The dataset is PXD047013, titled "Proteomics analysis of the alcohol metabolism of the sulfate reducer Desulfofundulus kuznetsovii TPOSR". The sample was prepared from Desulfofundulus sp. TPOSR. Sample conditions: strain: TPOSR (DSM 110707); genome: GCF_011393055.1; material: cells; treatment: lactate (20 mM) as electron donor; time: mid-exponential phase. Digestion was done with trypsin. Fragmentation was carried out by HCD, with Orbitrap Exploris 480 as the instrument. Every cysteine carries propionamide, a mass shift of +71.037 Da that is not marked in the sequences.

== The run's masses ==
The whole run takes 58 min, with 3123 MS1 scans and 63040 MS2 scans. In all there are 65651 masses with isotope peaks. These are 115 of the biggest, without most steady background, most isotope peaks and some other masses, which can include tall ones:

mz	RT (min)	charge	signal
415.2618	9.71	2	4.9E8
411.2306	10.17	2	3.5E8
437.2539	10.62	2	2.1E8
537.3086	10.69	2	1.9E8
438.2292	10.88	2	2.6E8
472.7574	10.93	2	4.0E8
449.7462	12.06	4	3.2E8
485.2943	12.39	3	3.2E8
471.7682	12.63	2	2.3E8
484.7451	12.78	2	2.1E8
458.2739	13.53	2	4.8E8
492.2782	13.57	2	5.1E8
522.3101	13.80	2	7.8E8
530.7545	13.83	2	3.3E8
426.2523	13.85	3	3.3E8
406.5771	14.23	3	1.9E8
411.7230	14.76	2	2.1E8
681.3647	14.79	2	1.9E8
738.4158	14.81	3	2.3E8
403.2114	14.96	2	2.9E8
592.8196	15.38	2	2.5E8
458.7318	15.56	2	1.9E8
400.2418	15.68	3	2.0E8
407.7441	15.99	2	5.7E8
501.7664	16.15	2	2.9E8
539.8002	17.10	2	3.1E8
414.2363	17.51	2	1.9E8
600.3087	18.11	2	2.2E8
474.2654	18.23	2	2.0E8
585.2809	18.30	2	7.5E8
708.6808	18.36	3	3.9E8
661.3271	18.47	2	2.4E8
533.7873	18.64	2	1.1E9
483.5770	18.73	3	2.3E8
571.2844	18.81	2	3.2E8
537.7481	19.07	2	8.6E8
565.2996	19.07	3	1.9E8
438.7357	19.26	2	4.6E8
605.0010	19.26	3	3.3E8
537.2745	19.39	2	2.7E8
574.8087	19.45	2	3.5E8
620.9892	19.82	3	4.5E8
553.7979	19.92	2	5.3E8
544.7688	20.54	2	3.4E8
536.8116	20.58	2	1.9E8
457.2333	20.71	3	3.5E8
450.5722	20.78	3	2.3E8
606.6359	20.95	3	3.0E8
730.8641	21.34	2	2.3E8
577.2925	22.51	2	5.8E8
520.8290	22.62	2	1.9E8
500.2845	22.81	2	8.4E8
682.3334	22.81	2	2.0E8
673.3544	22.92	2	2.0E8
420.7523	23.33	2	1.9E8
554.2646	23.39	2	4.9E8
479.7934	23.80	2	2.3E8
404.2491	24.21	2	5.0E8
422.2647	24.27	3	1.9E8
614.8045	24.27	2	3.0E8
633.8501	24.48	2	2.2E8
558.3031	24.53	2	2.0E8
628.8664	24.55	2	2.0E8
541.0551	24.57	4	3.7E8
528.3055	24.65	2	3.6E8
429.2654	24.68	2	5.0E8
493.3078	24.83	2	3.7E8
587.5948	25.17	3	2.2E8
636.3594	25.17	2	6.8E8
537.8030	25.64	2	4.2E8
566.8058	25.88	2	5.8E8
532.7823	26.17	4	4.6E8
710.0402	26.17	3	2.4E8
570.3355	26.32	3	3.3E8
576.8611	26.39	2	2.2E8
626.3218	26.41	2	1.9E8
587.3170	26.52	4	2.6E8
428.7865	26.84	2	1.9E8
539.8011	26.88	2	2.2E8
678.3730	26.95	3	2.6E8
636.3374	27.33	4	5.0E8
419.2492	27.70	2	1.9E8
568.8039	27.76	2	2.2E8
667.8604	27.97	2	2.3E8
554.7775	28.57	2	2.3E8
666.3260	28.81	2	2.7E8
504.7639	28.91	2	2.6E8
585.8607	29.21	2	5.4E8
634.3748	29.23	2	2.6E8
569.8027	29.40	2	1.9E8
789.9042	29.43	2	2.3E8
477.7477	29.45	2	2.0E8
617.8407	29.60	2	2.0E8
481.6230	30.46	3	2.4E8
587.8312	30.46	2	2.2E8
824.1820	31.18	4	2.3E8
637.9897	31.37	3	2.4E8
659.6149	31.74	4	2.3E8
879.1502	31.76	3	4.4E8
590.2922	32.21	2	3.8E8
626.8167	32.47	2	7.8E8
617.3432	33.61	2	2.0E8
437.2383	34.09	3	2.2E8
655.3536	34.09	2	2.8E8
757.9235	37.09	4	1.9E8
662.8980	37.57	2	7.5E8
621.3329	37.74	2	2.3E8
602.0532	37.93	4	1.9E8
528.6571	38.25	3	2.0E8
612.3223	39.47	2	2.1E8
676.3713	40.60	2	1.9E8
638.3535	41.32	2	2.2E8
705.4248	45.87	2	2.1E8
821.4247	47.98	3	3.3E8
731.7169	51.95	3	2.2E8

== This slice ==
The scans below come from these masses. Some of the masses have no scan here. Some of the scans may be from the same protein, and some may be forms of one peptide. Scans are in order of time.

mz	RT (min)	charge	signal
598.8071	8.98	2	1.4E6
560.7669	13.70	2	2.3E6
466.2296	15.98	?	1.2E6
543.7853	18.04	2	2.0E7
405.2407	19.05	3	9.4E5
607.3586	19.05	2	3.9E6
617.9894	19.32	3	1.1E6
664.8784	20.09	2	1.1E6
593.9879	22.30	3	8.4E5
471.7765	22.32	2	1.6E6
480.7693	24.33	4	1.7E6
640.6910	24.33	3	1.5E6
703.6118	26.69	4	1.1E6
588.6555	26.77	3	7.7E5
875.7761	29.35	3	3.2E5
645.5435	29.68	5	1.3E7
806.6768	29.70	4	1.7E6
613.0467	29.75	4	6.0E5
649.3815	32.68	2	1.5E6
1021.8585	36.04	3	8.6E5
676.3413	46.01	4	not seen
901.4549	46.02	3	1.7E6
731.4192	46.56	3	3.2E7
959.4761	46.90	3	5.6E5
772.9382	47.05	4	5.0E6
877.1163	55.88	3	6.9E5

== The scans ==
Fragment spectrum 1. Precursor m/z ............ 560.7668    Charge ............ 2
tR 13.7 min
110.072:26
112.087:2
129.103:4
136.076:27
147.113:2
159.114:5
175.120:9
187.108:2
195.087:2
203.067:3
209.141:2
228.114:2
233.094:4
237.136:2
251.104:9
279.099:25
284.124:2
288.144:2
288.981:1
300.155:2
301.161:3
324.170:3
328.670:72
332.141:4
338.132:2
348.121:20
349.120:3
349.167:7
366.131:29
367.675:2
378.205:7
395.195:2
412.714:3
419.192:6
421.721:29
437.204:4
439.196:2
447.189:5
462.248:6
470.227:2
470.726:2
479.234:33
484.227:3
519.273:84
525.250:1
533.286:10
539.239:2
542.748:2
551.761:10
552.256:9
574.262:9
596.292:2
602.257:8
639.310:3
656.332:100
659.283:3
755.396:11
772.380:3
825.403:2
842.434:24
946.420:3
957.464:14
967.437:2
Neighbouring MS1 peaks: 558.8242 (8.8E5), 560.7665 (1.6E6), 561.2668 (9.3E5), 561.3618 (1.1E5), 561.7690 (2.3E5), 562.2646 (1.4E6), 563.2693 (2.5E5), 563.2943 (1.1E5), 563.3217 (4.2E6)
Marked peaks: {"y1": 175.120, "y2": 349.167, "y3": 462.248, "y4": 519.273, "y5": 656.332, "y5++": 328.670, "y6": 755.396, "y6++": 378.205, "y7": 842.434, "y7++": 421.721, "y8": 957.464, "y8++": 479.234, "b2": 279.099, "b3": 366.131, "b5": 602.257, "b6": 659.283, "b8": 946.420, "y2-NH3": 332.141, "y5-NH3": 639.310, "y7-NH3": 825.403, "y7-H2O++": 412.714, "y8-H2O++": 470.227, "b3-H2O": 348.121, "b4-H2O": 447.189, "a2": 251.104, "a3": 338.132, "a5": 574.262, "precursor-H2O++": 551.761, "precursor-NH3++": 552.256, "internal SV-CO": 159.114, "internal SV": 187.108, "internal HG": 195.087, "internal DS": 203.067, "internal VH-CO": 209.141, "internal VH": 237.136, "internal SVH": 324.170, "internal DSVH": 439.196, "immonium H": 110.072, "immonium R-NH3": 112.087, "immonium Y": 136.076}
First choice: YDSVHGICR 99%
Source protein: Glyceraldehyde-3-phosphate dehydrogenase (SAMN02745219_00963, A0A1M6DLS5, Desulfofundulus thermosubterraneus)

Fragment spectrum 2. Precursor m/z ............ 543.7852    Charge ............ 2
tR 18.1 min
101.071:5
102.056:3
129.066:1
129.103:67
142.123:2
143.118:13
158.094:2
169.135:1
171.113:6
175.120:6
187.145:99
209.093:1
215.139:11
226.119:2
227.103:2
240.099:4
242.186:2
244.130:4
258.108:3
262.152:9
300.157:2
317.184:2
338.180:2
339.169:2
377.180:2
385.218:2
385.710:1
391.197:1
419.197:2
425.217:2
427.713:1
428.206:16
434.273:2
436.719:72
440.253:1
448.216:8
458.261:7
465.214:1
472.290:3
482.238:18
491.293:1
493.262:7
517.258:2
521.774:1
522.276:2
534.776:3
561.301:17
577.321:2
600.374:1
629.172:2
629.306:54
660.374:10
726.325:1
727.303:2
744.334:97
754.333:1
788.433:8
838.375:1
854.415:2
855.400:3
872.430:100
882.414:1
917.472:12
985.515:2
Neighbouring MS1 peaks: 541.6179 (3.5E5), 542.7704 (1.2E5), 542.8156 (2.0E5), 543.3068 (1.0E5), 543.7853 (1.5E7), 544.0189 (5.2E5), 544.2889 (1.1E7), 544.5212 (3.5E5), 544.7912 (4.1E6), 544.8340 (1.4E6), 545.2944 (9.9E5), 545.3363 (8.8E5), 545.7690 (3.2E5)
Marked peaks: {"y1": 175.120, "y2": 338.180, "y3": 425.217, "y4": 482.238, "y5": 629.306, "y6": 744.334, "y7": 872.430, "y7++": 436.719, "y8": 985.515, "y8++": 493.262, "b2": 215.139, "b4": 458.261, "y1-NH3": 158.094, "y4-NH3": 465.214, "y6-H2O": 726.325, "y6-NH3": 727.303, "y7-H2O": 854.415, "y7-NH3": 855.400, "y7-H2O++": 427.713, "y7-NH3++": 428.206, "b4-H2O": 440.253, "b8-NH3++": 448.216, "a2": 187.145, "precursor-H2O++": 534.776, "internal IK": 242.186, "internal KD": 244.130, "internal KDF": 391.197}
First choice: TIKDFGSYR 99%
Source protein: Uncharacterized protein (SAMN02745219_01333, A0A1M6EYT6, Desulfofundulus thermosubterraneus)

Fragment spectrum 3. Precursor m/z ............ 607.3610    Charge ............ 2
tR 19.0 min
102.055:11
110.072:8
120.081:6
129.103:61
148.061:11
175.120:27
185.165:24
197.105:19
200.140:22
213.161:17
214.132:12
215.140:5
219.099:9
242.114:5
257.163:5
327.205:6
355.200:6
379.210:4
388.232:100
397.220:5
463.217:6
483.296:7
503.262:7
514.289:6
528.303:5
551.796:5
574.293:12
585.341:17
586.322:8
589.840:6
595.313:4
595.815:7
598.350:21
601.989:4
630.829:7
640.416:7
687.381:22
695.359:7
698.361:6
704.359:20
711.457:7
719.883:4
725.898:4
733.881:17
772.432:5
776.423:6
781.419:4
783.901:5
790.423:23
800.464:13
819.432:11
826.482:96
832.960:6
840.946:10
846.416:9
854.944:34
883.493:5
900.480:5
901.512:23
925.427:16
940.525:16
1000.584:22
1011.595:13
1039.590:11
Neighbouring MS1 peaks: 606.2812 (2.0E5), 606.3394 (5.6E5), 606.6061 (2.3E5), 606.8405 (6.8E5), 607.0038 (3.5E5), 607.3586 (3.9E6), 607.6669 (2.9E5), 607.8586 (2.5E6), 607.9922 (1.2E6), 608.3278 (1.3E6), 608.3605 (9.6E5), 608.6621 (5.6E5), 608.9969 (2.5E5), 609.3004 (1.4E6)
Marked peaks: {"y1": 175.120, "y4": 388.232, "y5": 503.262, "y6": 574.293, "y7": 687.381, "y8": 800.464, "y9": 901.512, "y10": 1000.584, "b2": 214.132, "b6": 640.416, "b7": 711.457, "b8": 826.482, "b9": 883.493, "b10": 940.525, "b11": 1039.590, "y2-NH3": 257.163, "b2-NH3": 197.105, "b4-NH3": 397.220, "a11": 1011.595, "precursor-H2O++": 598.350, "internal TI": 215.140}
First choice: GRVTILADGGVR 90%
Source protein: L-lactate oxidase (GFC01_11715, A0A6N7IS66, Desulfofundulus thermobenzoicus)

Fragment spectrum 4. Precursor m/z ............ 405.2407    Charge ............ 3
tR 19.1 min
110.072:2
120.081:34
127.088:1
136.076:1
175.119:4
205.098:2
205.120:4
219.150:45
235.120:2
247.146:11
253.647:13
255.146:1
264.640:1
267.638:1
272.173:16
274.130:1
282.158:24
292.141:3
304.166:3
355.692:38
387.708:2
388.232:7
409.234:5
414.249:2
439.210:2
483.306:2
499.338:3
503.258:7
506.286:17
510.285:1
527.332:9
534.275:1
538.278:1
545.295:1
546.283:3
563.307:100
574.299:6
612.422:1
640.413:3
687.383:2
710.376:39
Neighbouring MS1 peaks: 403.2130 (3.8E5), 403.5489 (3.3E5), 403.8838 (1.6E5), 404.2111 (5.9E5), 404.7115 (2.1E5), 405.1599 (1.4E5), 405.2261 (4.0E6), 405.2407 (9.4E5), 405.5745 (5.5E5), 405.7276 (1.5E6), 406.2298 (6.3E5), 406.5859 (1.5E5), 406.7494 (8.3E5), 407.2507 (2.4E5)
Same neutral mass as scan 3, at another charge and at about the same time. Recurring here: scan 3's b6, y1, y4, y5, y6 and y7.
Marked peaks: {"y1": 175.119, "y4": 388.232, "y5": 503.258, "y6": 574.299, "y7": 687.383, "b4": 414.249, "b5": 527.332, "b6": 640.413, "a5": 499.338, "a6": 612.422}
First choice: GRVTILADGGVR 90%
Source protein: L-lactate oxidase (GFC01_11715, A0A6N7IS66, Desulfofundulus thermobenzoicus)

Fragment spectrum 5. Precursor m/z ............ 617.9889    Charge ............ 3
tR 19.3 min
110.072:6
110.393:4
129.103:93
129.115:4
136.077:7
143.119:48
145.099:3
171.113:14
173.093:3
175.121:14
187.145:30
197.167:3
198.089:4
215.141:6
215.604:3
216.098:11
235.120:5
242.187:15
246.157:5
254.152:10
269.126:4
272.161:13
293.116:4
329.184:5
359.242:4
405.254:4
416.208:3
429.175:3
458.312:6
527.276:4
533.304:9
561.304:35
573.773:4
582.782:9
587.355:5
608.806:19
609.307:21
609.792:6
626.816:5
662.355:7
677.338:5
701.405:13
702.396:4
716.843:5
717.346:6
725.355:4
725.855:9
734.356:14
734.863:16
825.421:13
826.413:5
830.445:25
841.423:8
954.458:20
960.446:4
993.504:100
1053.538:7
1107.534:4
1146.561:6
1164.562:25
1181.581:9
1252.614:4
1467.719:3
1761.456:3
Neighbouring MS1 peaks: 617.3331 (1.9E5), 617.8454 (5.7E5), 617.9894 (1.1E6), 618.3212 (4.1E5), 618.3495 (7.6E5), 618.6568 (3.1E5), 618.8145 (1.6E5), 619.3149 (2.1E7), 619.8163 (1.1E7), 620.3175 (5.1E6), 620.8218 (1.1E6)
Marked peaks: {"y1": 175.121, "y4": 533.304, "y5": 662.355, "y6": 825.421, "y7": 954.458, "y8": 1053.538, "y9": 1181.581, "y10": 1252.614, "y10++": 626.816, "y11++": 677.338, "y12": 1467.719, "y12++": 734.356, "y14++": 841.423, "b2": 171.113, "b3": 272.161, "y9-NH3": 1164.562, "y9-NH3++": 582.782, "y12-H2O++": 725.355, "y12-NH3++": 725.855, "b3-H2O": 254.152, "a2": 143.119, "internal TIN": 329.184, "immonium R": 129.115, "immonium Y": 136.077, "y12++ M+1": 734.863}
First choice: GITINTAQVEYETEKR 75% or none of these 25%

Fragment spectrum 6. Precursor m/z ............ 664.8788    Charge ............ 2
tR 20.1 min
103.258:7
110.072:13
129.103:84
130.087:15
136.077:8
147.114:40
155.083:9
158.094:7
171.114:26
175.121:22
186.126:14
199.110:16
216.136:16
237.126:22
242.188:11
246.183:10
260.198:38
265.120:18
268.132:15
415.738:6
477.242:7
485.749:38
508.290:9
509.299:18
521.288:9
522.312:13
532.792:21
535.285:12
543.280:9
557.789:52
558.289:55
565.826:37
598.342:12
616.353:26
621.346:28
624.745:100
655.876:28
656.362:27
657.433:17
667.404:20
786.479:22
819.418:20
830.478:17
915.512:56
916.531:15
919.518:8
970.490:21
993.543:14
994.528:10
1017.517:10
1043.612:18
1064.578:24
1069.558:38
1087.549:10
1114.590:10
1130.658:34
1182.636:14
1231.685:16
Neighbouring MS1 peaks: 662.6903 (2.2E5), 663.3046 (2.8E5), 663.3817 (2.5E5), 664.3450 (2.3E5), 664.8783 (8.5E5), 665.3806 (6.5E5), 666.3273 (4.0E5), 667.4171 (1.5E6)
Marked peaks: {"y1": 147.114, "y2": 260.198, "y6": 657.433, "y7": 786.479, "y8": 915.512, "y9": 1043.612, "y9++": 522.312, "y10": 1130.658, "y10++": 565.826, "y11": 1231.685, "y11++": 616.353, "b2": 199.110, "b5": 543.280, "b9": 970.490, "b9++": 485.749, "b10": 1069.558, "b10++": 535.285, "b11": 1182.636, "y1-H2O": 129.103, "y1-NH3": 130.087, "y2-H2O": 242.188, "b3-H2O": 268.132, "b9-NH3++": 477.242, "a2": 171.114, "precursor-H2O++": 655.876, "precursor-NH3++": 656.362, "internal SK": 216.136}
First choice: PTSKEEINAVLK 99%
Source protein: a variant or close relative of Glyceraldehyde-3-phosphate dehydrogenase (SAMN02745219_00963, A0A1M6DLS5, Desulfofundulus thermosubterraneus)

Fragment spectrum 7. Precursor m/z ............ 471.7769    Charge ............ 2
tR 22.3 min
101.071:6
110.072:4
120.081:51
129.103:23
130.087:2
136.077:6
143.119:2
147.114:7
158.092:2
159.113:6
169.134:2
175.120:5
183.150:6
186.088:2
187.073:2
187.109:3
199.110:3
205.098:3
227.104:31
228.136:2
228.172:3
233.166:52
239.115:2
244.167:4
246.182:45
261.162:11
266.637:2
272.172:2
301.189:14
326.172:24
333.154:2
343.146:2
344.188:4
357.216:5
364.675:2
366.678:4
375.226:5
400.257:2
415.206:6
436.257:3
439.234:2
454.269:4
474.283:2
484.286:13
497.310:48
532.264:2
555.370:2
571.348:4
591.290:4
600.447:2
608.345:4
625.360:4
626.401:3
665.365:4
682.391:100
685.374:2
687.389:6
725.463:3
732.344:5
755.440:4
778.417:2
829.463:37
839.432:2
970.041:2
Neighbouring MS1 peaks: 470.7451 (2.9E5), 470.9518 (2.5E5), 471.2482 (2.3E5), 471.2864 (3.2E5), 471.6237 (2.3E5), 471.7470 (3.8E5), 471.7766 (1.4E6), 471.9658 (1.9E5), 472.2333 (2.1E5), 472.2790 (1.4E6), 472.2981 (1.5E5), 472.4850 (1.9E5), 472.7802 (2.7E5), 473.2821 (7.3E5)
Marked peaks: {"y1": 147.114, "y2": 244.167, "y3": 301.189, "y4": 400.257, "y5": 497.310, "y7": 682.391, "y8": 829.463, "b2": 261.162, "y1-H2O": 129.103, "y1-NH3": 130.087, "y6-NH3": 608.345, "y7-NH3": 665.365, "a2": 233.166, "internal GQ-CO": 158.092, "internal GQ": 186.088, "internal FG": 205.098, "immonium Q": 101.071, "immonium F": 120.081}
First choice: LFGQPVGPK 99%
Source protein: L-lactate oxidase (GFC01_11715, A0A6N7IS66, Desulfofundulus thermobenzoicus)

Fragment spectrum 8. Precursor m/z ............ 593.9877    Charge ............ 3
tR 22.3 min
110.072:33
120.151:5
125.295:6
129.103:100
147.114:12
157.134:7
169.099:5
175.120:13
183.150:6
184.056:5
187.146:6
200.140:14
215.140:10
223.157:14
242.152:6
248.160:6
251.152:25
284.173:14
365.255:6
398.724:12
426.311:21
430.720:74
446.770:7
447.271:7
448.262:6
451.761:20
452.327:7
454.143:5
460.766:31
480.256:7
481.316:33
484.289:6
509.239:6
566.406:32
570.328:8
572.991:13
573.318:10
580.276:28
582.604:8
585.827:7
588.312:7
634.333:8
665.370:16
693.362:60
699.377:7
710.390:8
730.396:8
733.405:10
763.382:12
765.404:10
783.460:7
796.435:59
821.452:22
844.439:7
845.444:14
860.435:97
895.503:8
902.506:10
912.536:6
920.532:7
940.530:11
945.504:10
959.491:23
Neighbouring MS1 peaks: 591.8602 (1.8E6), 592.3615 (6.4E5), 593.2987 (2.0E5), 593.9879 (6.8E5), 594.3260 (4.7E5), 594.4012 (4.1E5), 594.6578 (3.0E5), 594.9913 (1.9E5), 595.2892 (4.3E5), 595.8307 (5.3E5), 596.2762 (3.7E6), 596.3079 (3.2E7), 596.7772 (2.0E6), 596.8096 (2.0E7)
Marked peaks: {"y1": 175.120, "y5": 634.333, "y6": 763.382, "y7": 860.435, "y7++": 430.720, "y8++": 480.256, "y13++": 765.404, "b2": 251.152, "b4": 509.239, "b5": 580.276, "b6": 693.362, "b7": 821.452, "b8": 920.532, "b8++": 460.766, "y7-CH4SO": 796.435, "y7-CH4SO++": 398.724, "y8-CH4SO": 895.503, "y13-CH4SO++": 733.405, "b8-H2O++": 451.761, "a2": 223.157, "a6": 665.370, "precursor-NH3+++": 588.312, "internal IQ": 242.152, "immonium H": 110.072}
First choice: HLEEALKVPEM(+15.99)IQAR 99%
Source protein: Tetratricopeptide repeat-containing protein (SAMN02745219_01555, A0A1M6FUH9, Desulfofundulus thermosubterraneus)

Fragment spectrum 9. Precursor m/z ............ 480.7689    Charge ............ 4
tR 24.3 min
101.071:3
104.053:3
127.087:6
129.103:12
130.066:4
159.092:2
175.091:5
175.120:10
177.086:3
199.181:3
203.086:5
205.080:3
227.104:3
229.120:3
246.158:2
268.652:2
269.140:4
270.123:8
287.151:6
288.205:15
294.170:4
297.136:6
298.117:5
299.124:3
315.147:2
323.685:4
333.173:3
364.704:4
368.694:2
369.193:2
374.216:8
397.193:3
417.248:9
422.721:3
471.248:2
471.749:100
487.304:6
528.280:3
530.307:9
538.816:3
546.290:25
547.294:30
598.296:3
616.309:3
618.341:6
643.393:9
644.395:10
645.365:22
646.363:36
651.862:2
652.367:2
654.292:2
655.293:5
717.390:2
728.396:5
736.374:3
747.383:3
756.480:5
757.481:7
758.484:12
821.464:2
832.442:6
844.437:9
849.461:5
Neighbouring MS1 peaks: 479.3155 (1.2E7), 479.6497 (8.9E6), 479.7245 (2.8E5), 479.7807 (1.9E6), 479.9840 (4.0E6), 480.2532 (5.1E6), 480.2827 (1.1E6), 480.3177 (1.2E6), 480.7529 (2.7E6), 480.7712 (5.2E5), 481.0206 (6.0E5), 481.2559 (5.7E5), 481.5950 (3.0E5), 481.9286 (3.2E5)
Marked peaks: {"y1": 175.120, "y2": 246.158, "y3": 374.216, "y4": 487.304, "y5": 618.341, "y6": 747.383, "y7": 844.437, "y7++": 422.721, "b2": 294.170, "b4++": 268.652, "b5++": 333.173, "b6": 736.374, "b6++": 368.694, "b7": 849.461, "b9++": 538.816, "b11++": 651.862, "b12++": 717.390, "b7-NH3": 832.442, "b9-NH3++": 530.307, "a7": 821.464, "immonium Q": 101.071, "immonium M": 104.053, "b11++ M+1": 652.367}
First choice: RHLEEALKVPEMIQAR 99%
Source protein: Tetratricopeptide repeat-containing protein (SAMN02745219_01555, A0A1M6FUH9, Desulfofundulus thermosubterraneus)

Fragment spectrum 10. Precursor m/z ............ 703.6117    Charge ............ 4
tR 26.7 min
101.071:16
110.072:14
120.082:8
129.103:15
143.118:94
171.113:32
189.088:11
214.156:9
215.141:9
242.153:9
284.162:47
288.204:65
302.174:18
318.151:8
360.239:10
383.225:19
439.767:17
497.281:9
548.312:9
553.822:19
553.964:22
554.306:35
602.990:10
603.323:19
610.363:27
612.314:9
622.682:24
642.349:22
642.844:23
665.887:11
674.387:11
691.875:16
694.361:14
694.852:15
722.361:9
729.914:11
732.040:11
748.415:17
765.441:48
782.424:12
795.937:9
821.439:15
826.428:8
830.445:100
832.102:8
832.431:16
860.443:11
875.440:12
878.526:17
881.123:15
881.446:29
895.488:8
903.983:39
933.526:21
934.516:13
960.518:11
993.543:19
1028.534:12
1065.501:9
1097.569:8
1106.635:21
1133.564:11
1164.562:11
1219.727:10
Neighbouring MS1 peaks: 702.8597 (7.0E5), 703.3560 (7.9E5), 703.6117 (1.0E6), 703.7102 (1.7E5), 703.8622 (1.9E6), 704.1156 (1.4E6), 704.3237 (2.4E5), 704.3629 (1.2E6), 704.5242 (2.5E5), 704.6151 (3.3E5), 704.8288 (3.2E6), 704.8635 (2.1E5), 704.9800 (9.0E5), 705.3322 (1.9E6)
Marked peaks: {"y2": 288.204, "y6": 765.441, "y6++": 383.225, "y7": 878.526, "y7++": 439.767, "y8": 993.543, "y8++": 497.281, "y9": 1106.635, "y9++": 553.822, "y10": 1219.727, "y10++": 610.363, "y11++": 674.387, "y13++": 795.937, "y17++": 1028.534, "y21+++": 832.102, "y22+++": 881.123, "b2": 171.113, "b3": 318.151, "y6-NH3": 748.415, "y11-NH3++": 665.887, "y12-NH3++": 729.914, "a2": 143.118, "internal QI-CO": 214.156, "internal QI": 242.153, "internal TTV-H2O": 284.162, "internal TTV": 302.174, "immonium Q": 101.071, "immonium H": 110.072, "y21+++ M+1": 832.431}
First choice: GLM(+15.99)TTVHSYTNDQQILDLPHKDLR 90%
Source protein: Glyceraldehyde-3-phosphate dehydrogenase (SAMN02745219_00963, A0A1M6DLS5, Desulfofundulus thermosubterraneus)

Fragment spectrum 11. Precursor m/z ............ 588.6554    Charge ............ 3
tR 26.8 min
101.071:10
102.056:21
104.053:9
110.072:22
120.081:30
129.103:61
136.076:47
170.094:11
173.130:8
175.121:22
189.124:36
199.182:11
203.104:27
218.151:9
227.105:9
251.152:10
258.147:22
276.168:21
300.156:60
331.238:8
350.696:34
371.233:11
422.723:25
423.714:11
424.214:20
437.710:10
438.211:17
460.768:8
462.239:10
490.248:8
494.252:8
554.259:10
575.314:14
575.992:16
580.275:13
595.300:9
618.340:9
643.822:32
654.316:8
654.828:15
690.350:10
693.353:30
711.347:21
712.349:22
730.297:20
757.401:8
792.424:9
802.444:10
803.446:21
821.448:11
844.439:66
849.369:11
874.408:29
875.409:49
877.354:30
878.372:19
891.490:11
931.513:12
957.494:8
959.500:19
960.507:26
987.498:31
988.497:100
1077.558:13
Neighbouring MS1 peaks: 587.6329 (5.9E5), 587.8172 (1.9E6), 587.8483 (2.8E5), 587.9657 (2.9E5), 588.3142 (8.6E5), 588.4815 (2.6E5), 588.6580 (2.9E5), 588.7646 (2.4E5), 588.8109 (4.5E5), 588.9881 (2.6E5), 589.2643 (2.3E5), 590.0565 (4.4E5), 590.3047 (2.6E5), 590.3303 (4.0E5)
Relative to scan 8, this peptide measures about 16.00 Da lighter. Recurring here: scan 8's b2, b5, b6, b7, b8++ and y1. Moved by the same mass, divided by the ion's charge: that scan's y5 to 618.340, y7 to 844.439, y7++ to 422.723, y13++ to 757.401.
Marked peaks: {"y1": 175.121, "y5": 618.340, "y7": 844.439, "y7++": 422.723, "y13++": 757.401, "b2": 251.152, "b5": 580.275, "b6": 693.353, "b7": 821.448, "b8++": 460.768, "b7-H2O": 803.446, "immonium Q": 101.071, "immonium E": 102.056, "immonium M": 104.053, "immonium H": 110.072}
First choice: HLEEALKVPEMIQAR 98%
Source protein: Tetratricopeptide repeat-containing protein (SAMN02745219_01555, A0A1M6FUH9, Desulfofundulus thermosubterraneus)

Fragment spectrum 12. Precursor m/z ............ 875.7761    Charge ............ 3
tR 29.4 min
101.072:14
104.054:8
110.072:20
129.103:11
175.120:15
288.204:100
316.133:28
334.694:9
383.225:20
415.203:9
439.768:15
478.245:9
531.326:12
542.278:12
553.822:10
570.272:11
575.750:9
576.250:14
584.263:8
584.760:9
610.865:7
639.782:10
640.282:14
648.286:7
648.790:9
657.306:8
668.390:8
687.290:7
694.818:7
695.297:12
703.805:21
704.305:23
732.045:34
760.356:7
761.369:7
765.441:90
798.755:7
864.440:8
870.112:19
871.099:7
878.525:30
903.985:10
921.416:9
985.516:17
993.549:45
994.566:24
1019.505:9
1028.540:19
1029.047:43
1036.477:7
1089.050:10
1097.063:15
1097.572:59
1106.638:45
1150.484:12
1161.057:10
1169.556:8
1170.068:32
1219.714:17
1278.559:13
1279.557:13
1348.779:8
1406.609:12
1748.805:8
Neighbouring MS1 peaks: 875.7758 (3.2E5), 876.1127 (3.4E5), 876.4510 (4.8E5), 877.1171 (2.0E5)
Relative to scan 10, this peptide measures about 186.11 Da lighter. The peaks in common include that scan's y6++, y7, y7++, y8, y9, y9++, y10 and y17++.
Marked peaks: {"y1": 175.120, "y2": 288.204, "y4": 531.326, "y5": 668.390, "y5++": 334.694, "y6": 765.441, "y6++": 383.225, "y7": 878.525, "y7++": 439.768, "y8": 993.549, "y9": 1106.638, "y9++": 553.822, "y10": 1219.714, "y17++": 1028.540, "y18++": 1097.063, "b5": 570.272, "b6": 657.306, "b8": 921.416, "b10": 1150.484, "b10++": 575.750, "b11": 1278.559, "b11++": 639.782, "b12": 1406.609, "b12++": 703.805, "b13++": 760.356, "b20++": 1169.556, "y17-H2O++": 1019.505, "b3-H2O": 316.133, "b4-H2O": 415.203, "b12-NH3++": 695.297, "b20-NH3++": 1161.057, "a5": 542.278, "precursor-NH3+++": 870.112, "internal PHKD": 478.245, "immonium Q": 101.072, "immonium M": 104.054, "immonium H": 110.072, "b11++ M+1": 640.282, "b12++ M+1": 704.305, "y17++ M+1": 1029.047, "b11 M+1": 1279.557}
First choice: MTTVHSYTNDQQILDLPHKDLR 99%
Source protein: Glyceraldehyde-3-phosphate dehydrogenase (SAMN02745219_00963, A0A1M6DLS5, Desulfofundulus thermosubterraneus)

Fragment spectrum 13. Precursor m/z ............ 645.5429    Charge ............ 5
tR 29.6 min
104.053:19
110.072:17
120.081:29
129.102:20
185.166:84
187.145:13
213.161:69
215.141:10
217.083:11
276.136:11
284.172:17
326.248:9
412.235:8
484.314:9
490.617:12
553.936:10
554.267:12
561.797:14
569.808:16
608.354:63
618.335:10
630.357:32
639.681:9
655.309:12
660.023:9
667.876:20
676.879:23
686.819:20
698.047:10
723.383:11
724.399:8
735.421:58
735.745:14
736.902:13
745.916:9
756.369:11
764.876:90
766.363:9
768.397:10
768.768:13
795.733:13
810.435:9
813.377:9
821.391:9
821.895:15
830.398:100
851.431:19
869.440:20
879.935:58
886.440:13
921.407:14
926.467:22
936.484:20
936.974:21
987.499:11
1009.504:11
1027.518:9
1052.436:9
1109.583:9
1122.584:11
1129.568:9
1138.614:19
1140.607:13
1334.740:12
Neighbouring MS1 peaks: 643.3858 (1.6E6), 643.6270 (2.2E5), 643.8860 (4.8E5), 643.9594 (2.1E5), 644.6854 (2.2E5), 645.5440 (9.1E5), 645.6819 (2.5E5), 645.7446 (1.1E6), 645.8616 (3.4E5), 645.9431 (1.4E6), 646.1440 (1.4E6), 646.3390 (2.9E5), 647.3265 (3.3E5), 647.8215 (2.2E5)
Marked peaks: {"y11++": 686.819, "b2": 213.161, "b3": 326.248, "b5": 484.314, "b11": 1138.614, "b11++": 569.808, "b13++": 676.879, "b13-H2O": 1334.740, "b13-H2O++": 667.876, "a2": 185.166, "internal PAKNED": 655.309, "immonium M": 104.053, "immonium H": 110.072}
First choice: VLISAPAKNEDITIVMGVNEDKYDPAQHR 60% or none of these 40%
Source protein: Glyceraldehyde-3-phosphate dehydrogenase (SAMN02745219_00963, A0A1M6DLS5, Desulfofundulus thermosubterraneus), if the peptide is right

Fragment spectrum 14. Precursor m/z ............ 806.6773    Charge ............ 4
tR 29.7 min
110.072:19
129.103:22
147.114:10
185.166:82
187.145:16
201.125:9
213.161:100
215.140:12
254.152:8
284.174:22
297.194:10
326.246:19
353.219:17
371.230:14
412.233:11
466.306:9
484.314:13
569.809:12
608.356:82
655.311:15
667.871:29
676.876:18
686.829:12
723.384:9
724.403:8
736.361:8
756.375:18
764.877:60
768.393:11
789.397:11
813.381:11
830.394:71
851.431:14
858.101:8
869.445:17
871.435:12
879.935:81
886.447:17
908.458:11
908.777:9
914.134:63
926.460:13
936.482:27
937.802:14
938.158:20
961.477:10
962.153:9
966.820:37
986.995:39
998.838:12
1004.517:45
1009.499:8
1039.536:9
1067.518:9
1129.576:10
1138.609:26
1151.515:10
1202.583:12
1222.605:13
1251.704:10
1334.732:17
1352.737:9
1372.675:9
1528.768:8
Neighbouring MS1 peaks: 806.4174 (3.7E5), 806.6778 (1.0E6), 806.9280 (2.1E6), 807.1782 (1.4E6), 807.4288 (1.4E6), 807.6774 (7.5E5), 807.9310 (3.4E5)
Marked peaks: {"y11++": 686.829, "y12++": 736.361, "y13++": 764.877, "y14++": 830.394, "y15++": 879.935, "y16++": 936.482, "y17++": 986.995, "y21++": 1222.605, "y22+++": 858.101, "y24+++": 914.134, "y25+++": 937.802, "y26+++": 966.820, "y27+++": 1004.517, "b2": 213.161, "b3": 326.246, "b5": 484.314, "b11": 1138.609, "b11++": 569.809, "b12": 1251.704, "b13": 1352.737, "b13++": 676.876, "b5-H2O": 466.306, "b13-H2O": 1334.732, "b13-H2O++": 667.871, "b14-H2O++": 724.403, "b20-NH3++": 1039.536, "a2": 185.166, "internal IT-CO": 187.145, "internal IS": 201.125, "internal IT": 215.140, "internal PAK": 297.194, "internal PAKNED": 655.311, "immonium H": 110.072}
First choice: VLISAPAKNEDITIVMGVNEDKYDPAQHR 90%
Source protein: Glyceraldehyde-3-phosphate dehydrogenase (SAMN02745219_00963, A0A1M6DLS5, Desulfofundulus thermosubterraneus)

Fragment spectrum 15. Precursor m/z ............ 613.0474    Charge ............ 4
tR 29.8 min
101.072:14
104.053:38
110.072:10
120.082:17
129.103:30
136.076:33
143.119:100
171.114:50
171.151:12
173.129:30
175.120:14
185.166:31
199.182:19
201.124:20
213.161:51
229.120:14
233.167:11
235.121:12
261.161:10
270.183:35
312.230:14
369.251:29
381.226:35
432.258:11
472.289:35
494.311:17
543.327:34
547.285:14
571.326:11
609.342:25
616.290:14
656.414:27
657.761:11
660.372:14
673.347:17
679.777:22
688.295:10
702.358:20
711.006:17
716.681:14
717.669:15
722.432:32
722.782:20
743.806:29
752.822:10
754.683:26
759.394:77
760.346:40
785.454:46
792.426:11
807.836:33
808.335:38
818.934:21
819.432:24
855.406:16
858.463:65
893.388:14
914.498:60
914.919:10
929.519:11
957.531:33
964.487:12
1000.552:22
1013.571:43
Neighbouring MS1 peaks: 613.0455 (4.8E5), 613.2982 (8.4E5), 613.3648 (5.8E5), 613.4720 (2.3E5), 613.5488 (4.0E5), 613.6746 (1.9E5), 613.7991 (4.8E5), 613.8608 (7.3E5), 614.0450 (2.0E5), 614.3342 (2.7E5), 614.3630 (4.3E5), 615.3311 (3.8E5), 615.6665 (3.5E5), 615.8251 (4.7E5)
Marked peaks: {"y3": 381.226, "y4": 494.311, "y5": 609.342, "y6": 722.432, "y14++": 855.406, "y15+++": 616.290, "y18+++": 716.681, "y19+++": 760.346, "b2": 171.114, "b12++": 679.777, "b13++": 743.806, "b14++": 807.836, "y1-H2O": 129.103, "y15-H2O++": 914.919, "a2": 143.119, "immonium Q": 101.072, "immonium M": 104.053, "immonium H": 110.072, "immonium Y": 136.076, "b14++ M+1": 808.335}
First choice: GLMTTVHSYTNDQQILDLPHK + a calcium ion in place of two protons (+37.947 Da) (site open) 90%
Source protein: Glyceraldehyde-3-phosphate dehydrogenase (SAMN02745219_00963, A0A1M6DLS5, Desulfofundulus thermosubterraneus)

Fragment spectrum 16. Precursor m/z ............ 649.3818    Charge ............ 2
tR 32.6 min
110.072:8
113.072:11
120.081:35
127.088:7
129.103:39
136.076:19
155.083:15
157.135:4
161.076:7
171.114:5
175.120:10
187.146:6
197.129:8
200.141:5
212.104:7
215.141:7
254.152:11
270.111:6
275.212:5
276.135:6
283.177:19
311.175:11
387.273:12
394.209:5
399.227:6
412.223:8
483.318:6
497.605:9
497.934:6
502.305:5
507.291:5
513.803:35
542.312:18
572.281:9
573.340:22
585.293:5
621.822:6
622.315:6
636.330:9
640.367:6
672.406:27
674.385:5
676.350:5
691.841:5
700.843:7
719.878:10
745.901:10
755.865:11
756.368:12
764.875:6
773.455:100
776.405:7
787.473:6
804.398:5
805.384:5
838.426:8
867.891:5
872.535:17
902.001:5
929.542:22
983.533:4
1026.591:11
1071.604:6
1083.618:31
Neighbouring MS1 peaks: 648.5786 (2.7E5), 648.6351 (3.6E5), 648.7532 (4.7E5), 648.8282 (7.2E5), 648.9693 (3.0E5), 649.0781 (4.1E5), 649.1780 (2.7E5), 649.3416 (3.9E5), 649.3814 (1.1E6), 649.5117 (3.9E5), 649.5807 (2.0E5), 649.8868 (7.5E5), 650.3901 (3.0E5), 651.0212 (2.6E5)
Marked peaks: {"y1": 175.120, "y3": 387.273, "y4": 502.305, "y5": 573.340, "y6": 672.406, "y7": 773.455, "y8": 872.535, "y9": 929.542, "y10": 1026.591, "y10++": 513.803, "y11": 1083.618, "y11++": 542.312, "b2": 215.141, "b2-H2O": 197.129, "b3-H2O": 254.152, "b6-H2O": 507.291, "a2": 187.146, "precursor-H2O++": 640.367, "internal GP-CO": 127.088, "internal GP": 155.083, "internal VA": 171.114, "internal GPG": 212.104, "internal GPGV": 311.175, "internal ADVL": 399.227}
First choice: LTGPGVTVADVLR 99%
Source protein: 2-keto-4-pentenoate hydratase (GFC01_10175, A0A6N7IRE6, Desulfofundulus thermobenzoicus)

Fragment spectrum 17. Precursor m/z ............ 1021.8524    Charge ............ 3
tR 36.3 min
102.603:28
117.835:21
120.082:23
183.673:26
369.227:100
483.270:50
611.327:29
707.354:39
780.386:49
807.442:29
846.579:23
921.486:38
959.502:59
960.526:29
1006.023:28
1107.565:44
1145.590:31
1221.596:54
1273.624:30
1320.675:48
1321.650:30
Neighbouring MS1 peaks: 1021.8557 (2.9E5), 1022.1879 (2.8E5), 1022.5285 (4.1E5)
Marked peaks: nothing assigned
First choice: unknown

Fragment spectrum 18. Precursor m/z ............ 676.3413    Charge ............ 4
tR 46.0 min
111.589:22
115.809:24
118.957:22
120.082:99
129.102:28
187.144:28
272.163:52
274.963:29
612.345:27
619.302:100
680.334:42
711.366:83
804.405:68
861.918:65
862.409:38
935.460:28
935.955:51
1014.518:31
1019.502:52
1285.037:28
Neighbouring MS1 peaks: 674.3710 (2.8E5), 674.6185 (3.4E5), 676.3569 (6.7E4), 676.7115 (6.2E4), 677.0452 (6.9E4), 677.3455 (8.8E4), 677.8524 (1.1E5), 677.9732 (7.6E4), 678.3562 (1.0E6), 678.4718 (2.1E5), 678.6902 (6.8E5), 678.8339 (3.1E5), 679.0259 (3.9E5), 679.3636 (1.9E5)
Marked peaks: {"y10++": 619.302, "y12++": 711.366, "y13++": 804.405, "y14++": 861.918, "y15++": 935.460, "y17++": 1019.502, "b3": 272.163, "immonium F": 120.082, "y15++ M+1": 935.955}
First choice: TGLVFFPAFDWAISPTHPEREER 90%
Source protein: Acetoin utilization deacetylase AcuC (SAMN02745219_00449, A0A1M6BMN4, Desulfofundulus thermosubterraneus)

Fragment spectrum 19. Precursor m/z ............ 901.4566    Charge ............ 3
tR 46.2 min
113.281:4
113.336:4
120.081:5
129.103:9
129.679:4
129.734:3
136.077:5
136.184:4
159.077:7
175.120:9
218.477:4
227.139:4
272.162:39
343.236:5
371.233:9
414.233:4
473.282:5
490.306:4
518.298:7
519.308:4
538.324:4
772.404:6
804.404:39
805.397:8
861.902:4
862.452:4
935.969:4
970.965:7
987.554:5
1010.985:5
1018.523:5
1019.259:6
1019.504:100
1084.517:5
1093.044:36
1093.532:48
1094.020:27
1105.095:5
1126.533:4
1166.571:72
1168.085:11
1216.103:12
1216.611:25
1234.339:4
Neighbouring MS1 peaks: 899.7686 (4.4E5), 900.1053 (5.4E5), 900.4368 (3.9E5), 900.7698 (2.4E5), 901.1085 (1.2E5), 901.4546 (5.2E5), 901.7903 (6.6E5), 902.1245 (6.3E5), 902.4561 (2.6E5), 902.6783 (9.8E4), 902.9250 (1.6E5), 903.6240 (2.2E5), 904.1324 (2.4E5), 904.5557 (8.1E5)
The same neutral mass as scan 18, at another charge and at about the same time. Recurring here: that scan's b3, y13++, y14++ and y17++.
Marked peaks: {"y1": 175.120, "y13++": 804.404, "y14++": 861.902, "y16++": 970.965, "y17++": 1019.504, "y18++": 1093.044, "y19++": 1166.571, "y20++": 1216.103, "b2": 159.077, "b3": 272.162, "b4": 371.233, "b5": 518.298, "y17-NH3++": 1010.985, "y18-NH3++": 1084.517, "a4": 343.236, "a5": 490.306, "immonium F": 120.081, "y20++ M+1": 1216.611}
First choice: TGLVFFPAFDWAISPTHPEREER 90%
Source protein: Acetoin utilization deacetylase AcuC (SAMN02745219_00449, A0A1M6BMN4, Desulfofundulus thermosubterraneus)

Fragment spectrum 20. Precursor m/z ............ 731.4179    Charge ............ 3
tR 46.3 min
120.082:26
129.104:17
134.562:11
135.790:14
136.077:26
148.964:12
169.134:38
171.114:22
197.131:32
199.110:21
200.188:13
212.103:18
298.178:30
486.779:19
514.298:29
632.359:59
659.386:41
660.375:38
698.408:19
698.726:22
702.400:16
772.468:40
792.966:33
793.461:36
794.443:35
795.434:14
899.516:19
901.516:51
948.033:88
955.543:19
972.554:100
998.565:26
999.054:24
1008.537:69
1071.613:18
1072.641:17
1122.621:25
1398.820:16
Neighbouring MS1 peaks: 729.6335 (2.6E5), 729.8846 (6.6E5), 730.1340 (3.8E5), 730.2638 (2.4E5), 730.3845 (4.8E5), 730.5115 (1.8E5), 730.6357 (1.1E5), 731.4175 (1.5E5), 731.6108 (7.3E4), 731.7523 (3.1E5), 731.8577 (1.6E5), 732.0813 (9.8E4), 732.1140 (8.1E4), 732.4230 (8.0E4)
Marked peaks: {"y6": 659.386, "y7": 772.468, "y8": 901.516, "y9": 972.554, "y9++": 486.779, "y10": 1071.613, "y13": 1398.820, "y15++": 792.966, "y17++": 899.516, "y18++": 948.033, "y18+++": 632.359, "y19++": 998.565, "b2": 197.131, "b3": 298.178, "b8": 794.443, "b10": 1008.537, "y1-H2O": 129.104, "y9-NH3": 955.543, "a2": 169.134, "internal VA": 171.114, "internal PT": 199.110, "internal PN": 212.103, "y15++ M+1": 793.461}
First choice: VPTPNVSVVDLVAELARPTSK 99%
Source protein: Glyceraldehyde-3-phosphate dehydrogenase (SAMN02745219_00963, A0A1M6DLS5, Desulfofundulus thermosubterraneus)

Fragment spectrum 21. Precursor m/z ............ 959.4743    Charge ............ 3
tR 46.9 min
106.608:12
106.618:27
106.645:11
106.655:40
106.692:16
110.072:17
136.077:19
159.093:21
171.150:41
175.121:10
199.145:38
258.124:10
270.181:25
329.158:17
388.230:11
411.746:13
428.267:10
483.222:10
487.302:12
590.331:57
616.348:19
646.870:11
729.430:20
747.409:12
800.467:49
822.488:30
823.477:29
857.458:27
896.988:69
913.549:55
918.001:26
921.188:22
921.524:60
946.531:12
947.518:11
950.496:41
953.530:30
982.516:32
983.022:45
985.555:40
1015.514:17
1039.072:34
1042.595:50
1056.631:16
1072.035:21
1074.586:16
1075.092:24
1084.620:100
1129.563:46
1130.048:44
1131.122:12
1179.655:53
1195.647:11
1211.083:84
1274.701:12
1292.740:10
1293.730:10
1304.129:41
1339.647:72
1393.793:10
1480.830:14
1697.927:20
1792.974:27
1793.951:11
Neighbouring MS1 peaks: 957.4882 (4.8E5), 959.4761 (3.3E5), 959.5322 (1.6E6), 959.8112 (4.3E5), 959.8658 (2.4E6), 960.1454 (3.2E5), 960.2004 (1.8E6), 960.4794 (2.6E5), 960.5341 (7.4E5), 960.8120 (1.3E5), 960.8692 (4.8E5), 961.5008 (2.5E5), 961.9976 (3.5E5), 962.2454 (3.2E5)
Marked peaks: {"y1": 175.121, "y7": 823.477, "y11": 1292.740, "y11++": 646.870, "y13++": 747.409, "y15++": 857.458, "y16++": 950.496, "y18++": 1072.035, "y19++": 1129.563, "y20++": 1211.083, "y21++": 1304.129, "y22++": 1339.647, "b2": 199.145, "b3": 270.181, "a2": 171.150, "immonium Y": 136.077, "immonium W": 159.093}
First choice: VVAWYDNEWGYSNRVVDTALYLSR 90%
Source protein: Glyceraldehyde-3-phosphate dehydrogenase (SAMN02745219_00963, A0A1M6DLS5, Desulfofundulus thermosubterraneus)

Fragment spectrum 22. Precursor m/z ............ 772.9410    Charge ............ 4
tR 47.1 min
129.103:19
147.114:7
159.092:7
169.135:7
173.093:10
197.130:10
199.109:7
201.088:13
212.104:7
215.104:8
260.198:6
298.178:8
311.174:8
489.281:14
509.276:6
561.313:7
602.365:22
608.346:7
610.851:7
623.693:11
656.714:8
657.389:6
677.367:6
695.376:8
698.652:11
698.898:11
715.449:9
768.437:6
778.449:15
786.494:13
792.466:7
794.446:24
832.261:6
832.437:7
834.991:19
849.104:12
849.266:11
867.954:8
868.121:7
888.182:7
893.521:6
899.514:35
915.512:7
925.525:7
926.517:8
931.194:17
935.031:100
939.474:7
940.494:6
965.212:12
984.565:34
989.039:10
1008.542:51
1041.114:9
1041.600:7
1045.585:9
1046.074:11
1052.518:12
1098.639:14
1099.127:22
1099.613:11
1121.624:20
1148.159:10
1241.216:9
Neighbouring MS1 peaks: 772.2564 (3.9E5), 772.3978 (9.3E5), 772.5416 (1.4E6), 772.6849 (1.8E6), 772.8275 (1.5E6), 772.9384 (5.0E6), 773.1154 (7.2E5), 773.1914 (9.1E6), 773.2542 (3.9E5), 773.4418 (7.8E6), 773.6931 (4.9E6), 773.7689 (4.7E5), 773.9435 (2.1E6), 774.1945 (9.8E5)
Against scan 20, the neutral mass is about 896.50 Da heavier. The peaks in common include scan 20's b2, b3, b8 and b10. Shifted by that mass, divided by the ion's charge: that scan's y9++ to 935.031 (y17++ here), y15++ to 1241.216 (y23++ here), y18+++ to 931.194 (y26+++ here).
Marked peaks: {"y1": 147.114, "y2": 260.198, "y8": 915.512, "y14++": 778.449, "y15++": 834.991, "y16++": 899.514, "y17++": 935.031, "y17+++": 623.693, "y18++": 984.565, "y18+++": 656.714, "y19++": 1041.114, "y21++": 1148.159, "y23++": 1241.216, "y26+++": 931.194, "y26++++": 698.652, "b2": 197.130, "b3": 298.178, "b5": 509.276, "b6": 608.346, "b7": 695.376, "b8": 794.446, "b9": 893.521, "b10": 1008.542, "b11": 1121.624, "b22+++": 768.437, "y1-H2O": 129.103, "y17-NH3++": 926.517, "b7-H2O": 677.367, "a2": 169.135, "internal AE-CO": 173.093, "internal PT": 199.109, "internal AE": 201.088, "internal PN": 212.104, "internal VD": 215.104, "internal PNV": 311.174, "y26++++ M+1": 698.898}
First choice: VPTPNVSVVDLVAELARPTSKEEINAVLK 95%
Source protein: a variant or close relative of Glyceraldehyde-3-phosphate dehydrogenase (SAMN02745219_00963, A0A1M6DLS5, Desulfofundulus thermosubterraneus)
Probable co-eluting peptide: GAWLSTHGELPVEKTLTGVLVNAIIGEKR/4 at m/z 772.94, with y4 489.281, y5 602.365, y6 715.449, y7 786.494, b10 1052.518

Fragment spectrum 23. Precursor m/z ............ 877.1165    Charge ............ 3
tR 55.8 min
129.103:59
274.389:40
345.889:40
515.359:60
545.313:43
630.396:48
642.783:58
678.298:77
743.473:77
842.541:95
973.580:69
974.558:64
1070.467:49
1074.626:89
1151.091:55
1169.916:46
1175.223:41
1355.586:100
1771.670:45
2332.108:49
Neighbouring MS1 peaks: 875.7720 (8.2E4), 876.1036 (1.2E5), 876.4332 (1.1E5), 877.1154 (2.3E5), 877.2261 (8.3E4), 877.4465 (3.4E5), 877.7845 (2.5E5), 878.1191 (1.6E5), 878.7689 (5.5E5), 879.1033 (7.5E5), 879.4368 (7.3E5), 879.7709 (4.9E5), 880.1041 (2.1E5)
Marked peaks: {"y5": 515.359, "y6": 630.396, "y7": 743.473, "y8": 842.541, "y9": 973.580, "y10": 1074.626, "b10": 1070.467, "b12++": 642.783, "b13": 1355.586, "b13++": 678.298, "y1-H2O": 129.103}
First choice: DFN(+0.98)GNPHSSIVDALSTMVIDGVLVK 65% or DFNGN(+0.98)PHSSIVDALSTMVIDGVLVK 15% or none of these 20%
Too few site-determining ions to place the modification firmly.
Source protein: Glyceraldehyde-3-phosphate dehydrogenase (SAMN02745219_00963, A0A1M6DLS5, Desulfofundulus thermosubterraneus), if the peptide is right

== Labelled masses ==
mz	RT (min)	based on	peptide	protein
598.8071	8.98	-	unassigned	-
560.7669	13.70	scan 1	YDSVHGICR	Glyceraldehyde-3-phosphate dehydrogenase (A0A1M6DLS5)
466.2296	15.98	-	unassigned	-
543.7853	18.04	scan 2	TIKDFGSYR	Uncharacterized protein (A0A1M6EYT6)
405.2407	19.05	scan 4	GRVTILADGGVR	L-lactate oxidase (A0A6N7IS66)
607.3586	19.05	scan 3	GRVTILADGGVR	L-lactate oxidase (A0A6N7IS66)
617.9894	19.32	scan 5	GITINTAQVEYETEKR (uncertain)	-
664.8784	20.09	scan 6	PTSKEEINAVLK	a variant or close relative of Glyceraldehyde-3-phosphate dehydrogenase (A0A1M6DLS5)
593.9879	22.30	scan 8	HLEEALKVPEM(+15.99)IQAR	Tetratricopeptide repeat-containing protein (A0A1M6FUH9)
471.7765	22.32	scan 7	LFGQPVGPK	L-lactate oxidase (A0A6N7IS66)
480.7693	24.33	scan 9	RHLEEALKVPEMIQAR	Tetratricopeptide repeat-containing protein (A0A1M6FUH9)
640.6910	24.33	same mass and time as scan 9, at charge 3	RHLEEALKVPEMIQAR	Tetratricopeptide repeat-containing protein (A0A1M6FUH9)
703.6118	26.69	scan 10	GLM(+15.99)TTVHSYTNDQQILDLPHKDLR	Glyceraldehyde-3-phosphate dehydrogenase (A0A1M6DLS5)
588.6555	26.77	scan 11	HLEEALKVPEMIQAR	Tetratricopeptide repeat-containing protein (A0A1M6FUH9)
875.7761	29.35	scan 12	MTTVHSYTNDQQILDLPHKDLR	Glyceraldehyde-3-phosphate dehydrogenase (A0A1M6DLS5)
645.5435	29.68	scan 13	VLISAPAKNEDITIVMGVNEDKYDPAQHR (uncertain)	Glyceraldehyde-3-phosphate dehydrogenase (A0A1M6DLS5), if the peptide is right
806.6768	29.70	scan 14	VLISAPAKNEDITIVMGVNEDKYDPAQHR	Glyceraldehyde-3-phosphate dehydrogenase (A0A1M6DLS5)
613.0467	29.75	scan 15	GLMTTVHSYTNDQQILDLPHK + a calcium ion in place of two protons (+37.947 Da) (site open)	Glyceraldehyde-3-phosphate dehydrogenase (A0A1M6DLS5)
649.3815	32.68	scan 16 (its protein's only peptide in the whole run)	LTGPGVTVADVLR	2-keto-4-pentenoate hydratase (A0A6N7IRE6) (rests on one peptide)
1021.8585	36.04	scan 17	unassigned	-
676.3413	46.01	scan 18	TGLVFFPAFDWAISPTHPEREER	Acetoin utilization deacetylase AcuC (A0A1M6BMN4)
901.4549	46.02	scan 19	TGLVFFPAFDWAISPTHPEREER	Acetoin utilization deacetylase AcuC (A0A1M6BMN4)
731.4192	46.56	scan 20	VPTPNVSVVDLVAELARPTSK	Glyceraldehyde-3-phosphate dehydrogenase (A0A1M6DLS5)
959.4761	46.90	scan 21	VVAWYDNEWGYSNRVVDTALYLSR	Glyceraldehyde-3-phosphate dehydrogenase (A0A1M6DLS5)
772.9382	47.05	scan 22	VPTPNVSVVDLVAELARPTSKEEINAVLK	a variant or close relative of Glyceraldehyde-3-phosphate dehydrogenase (A0A1M6DLS5)
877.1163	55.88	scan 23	DFN(+0.98)GNPHSSIVDALSTMVIDGVLVK (uncertain)	Glyceraldehyde-3-phosphate dehydrogenase (A0A1M6DLS5), if the peptide is right

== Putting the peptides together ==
- Scans 1, 6, 10, 12, 14, 15, 20, 21 and 22: 9 peptides of Glyceraldehyde-3-phosphate dehydrogenase (SAMN02745219_00963, A0A1M6DLS5, Desulfofundulus thermosubterraneus) or of its close relatives. Scans 13 and 23 may belong here too.
- Scans 3, 4 and 7: 2 peptides of L-lactate oxidase (GFC01_11715, A0A6N7IS66, Desulfofundulus thermobenzoicus). These scans cover residues 185-193 and 260-271 of its 343 residues.
- Scans 8, 9 and 11: 2 peptides of Tetratricopeptide repeat-containing protein (SAMN02745219_01555, A0A1M6FUH9, Desulfofundulus thermosubterraneus). These scans cover residues 191-206 of its 310 residues.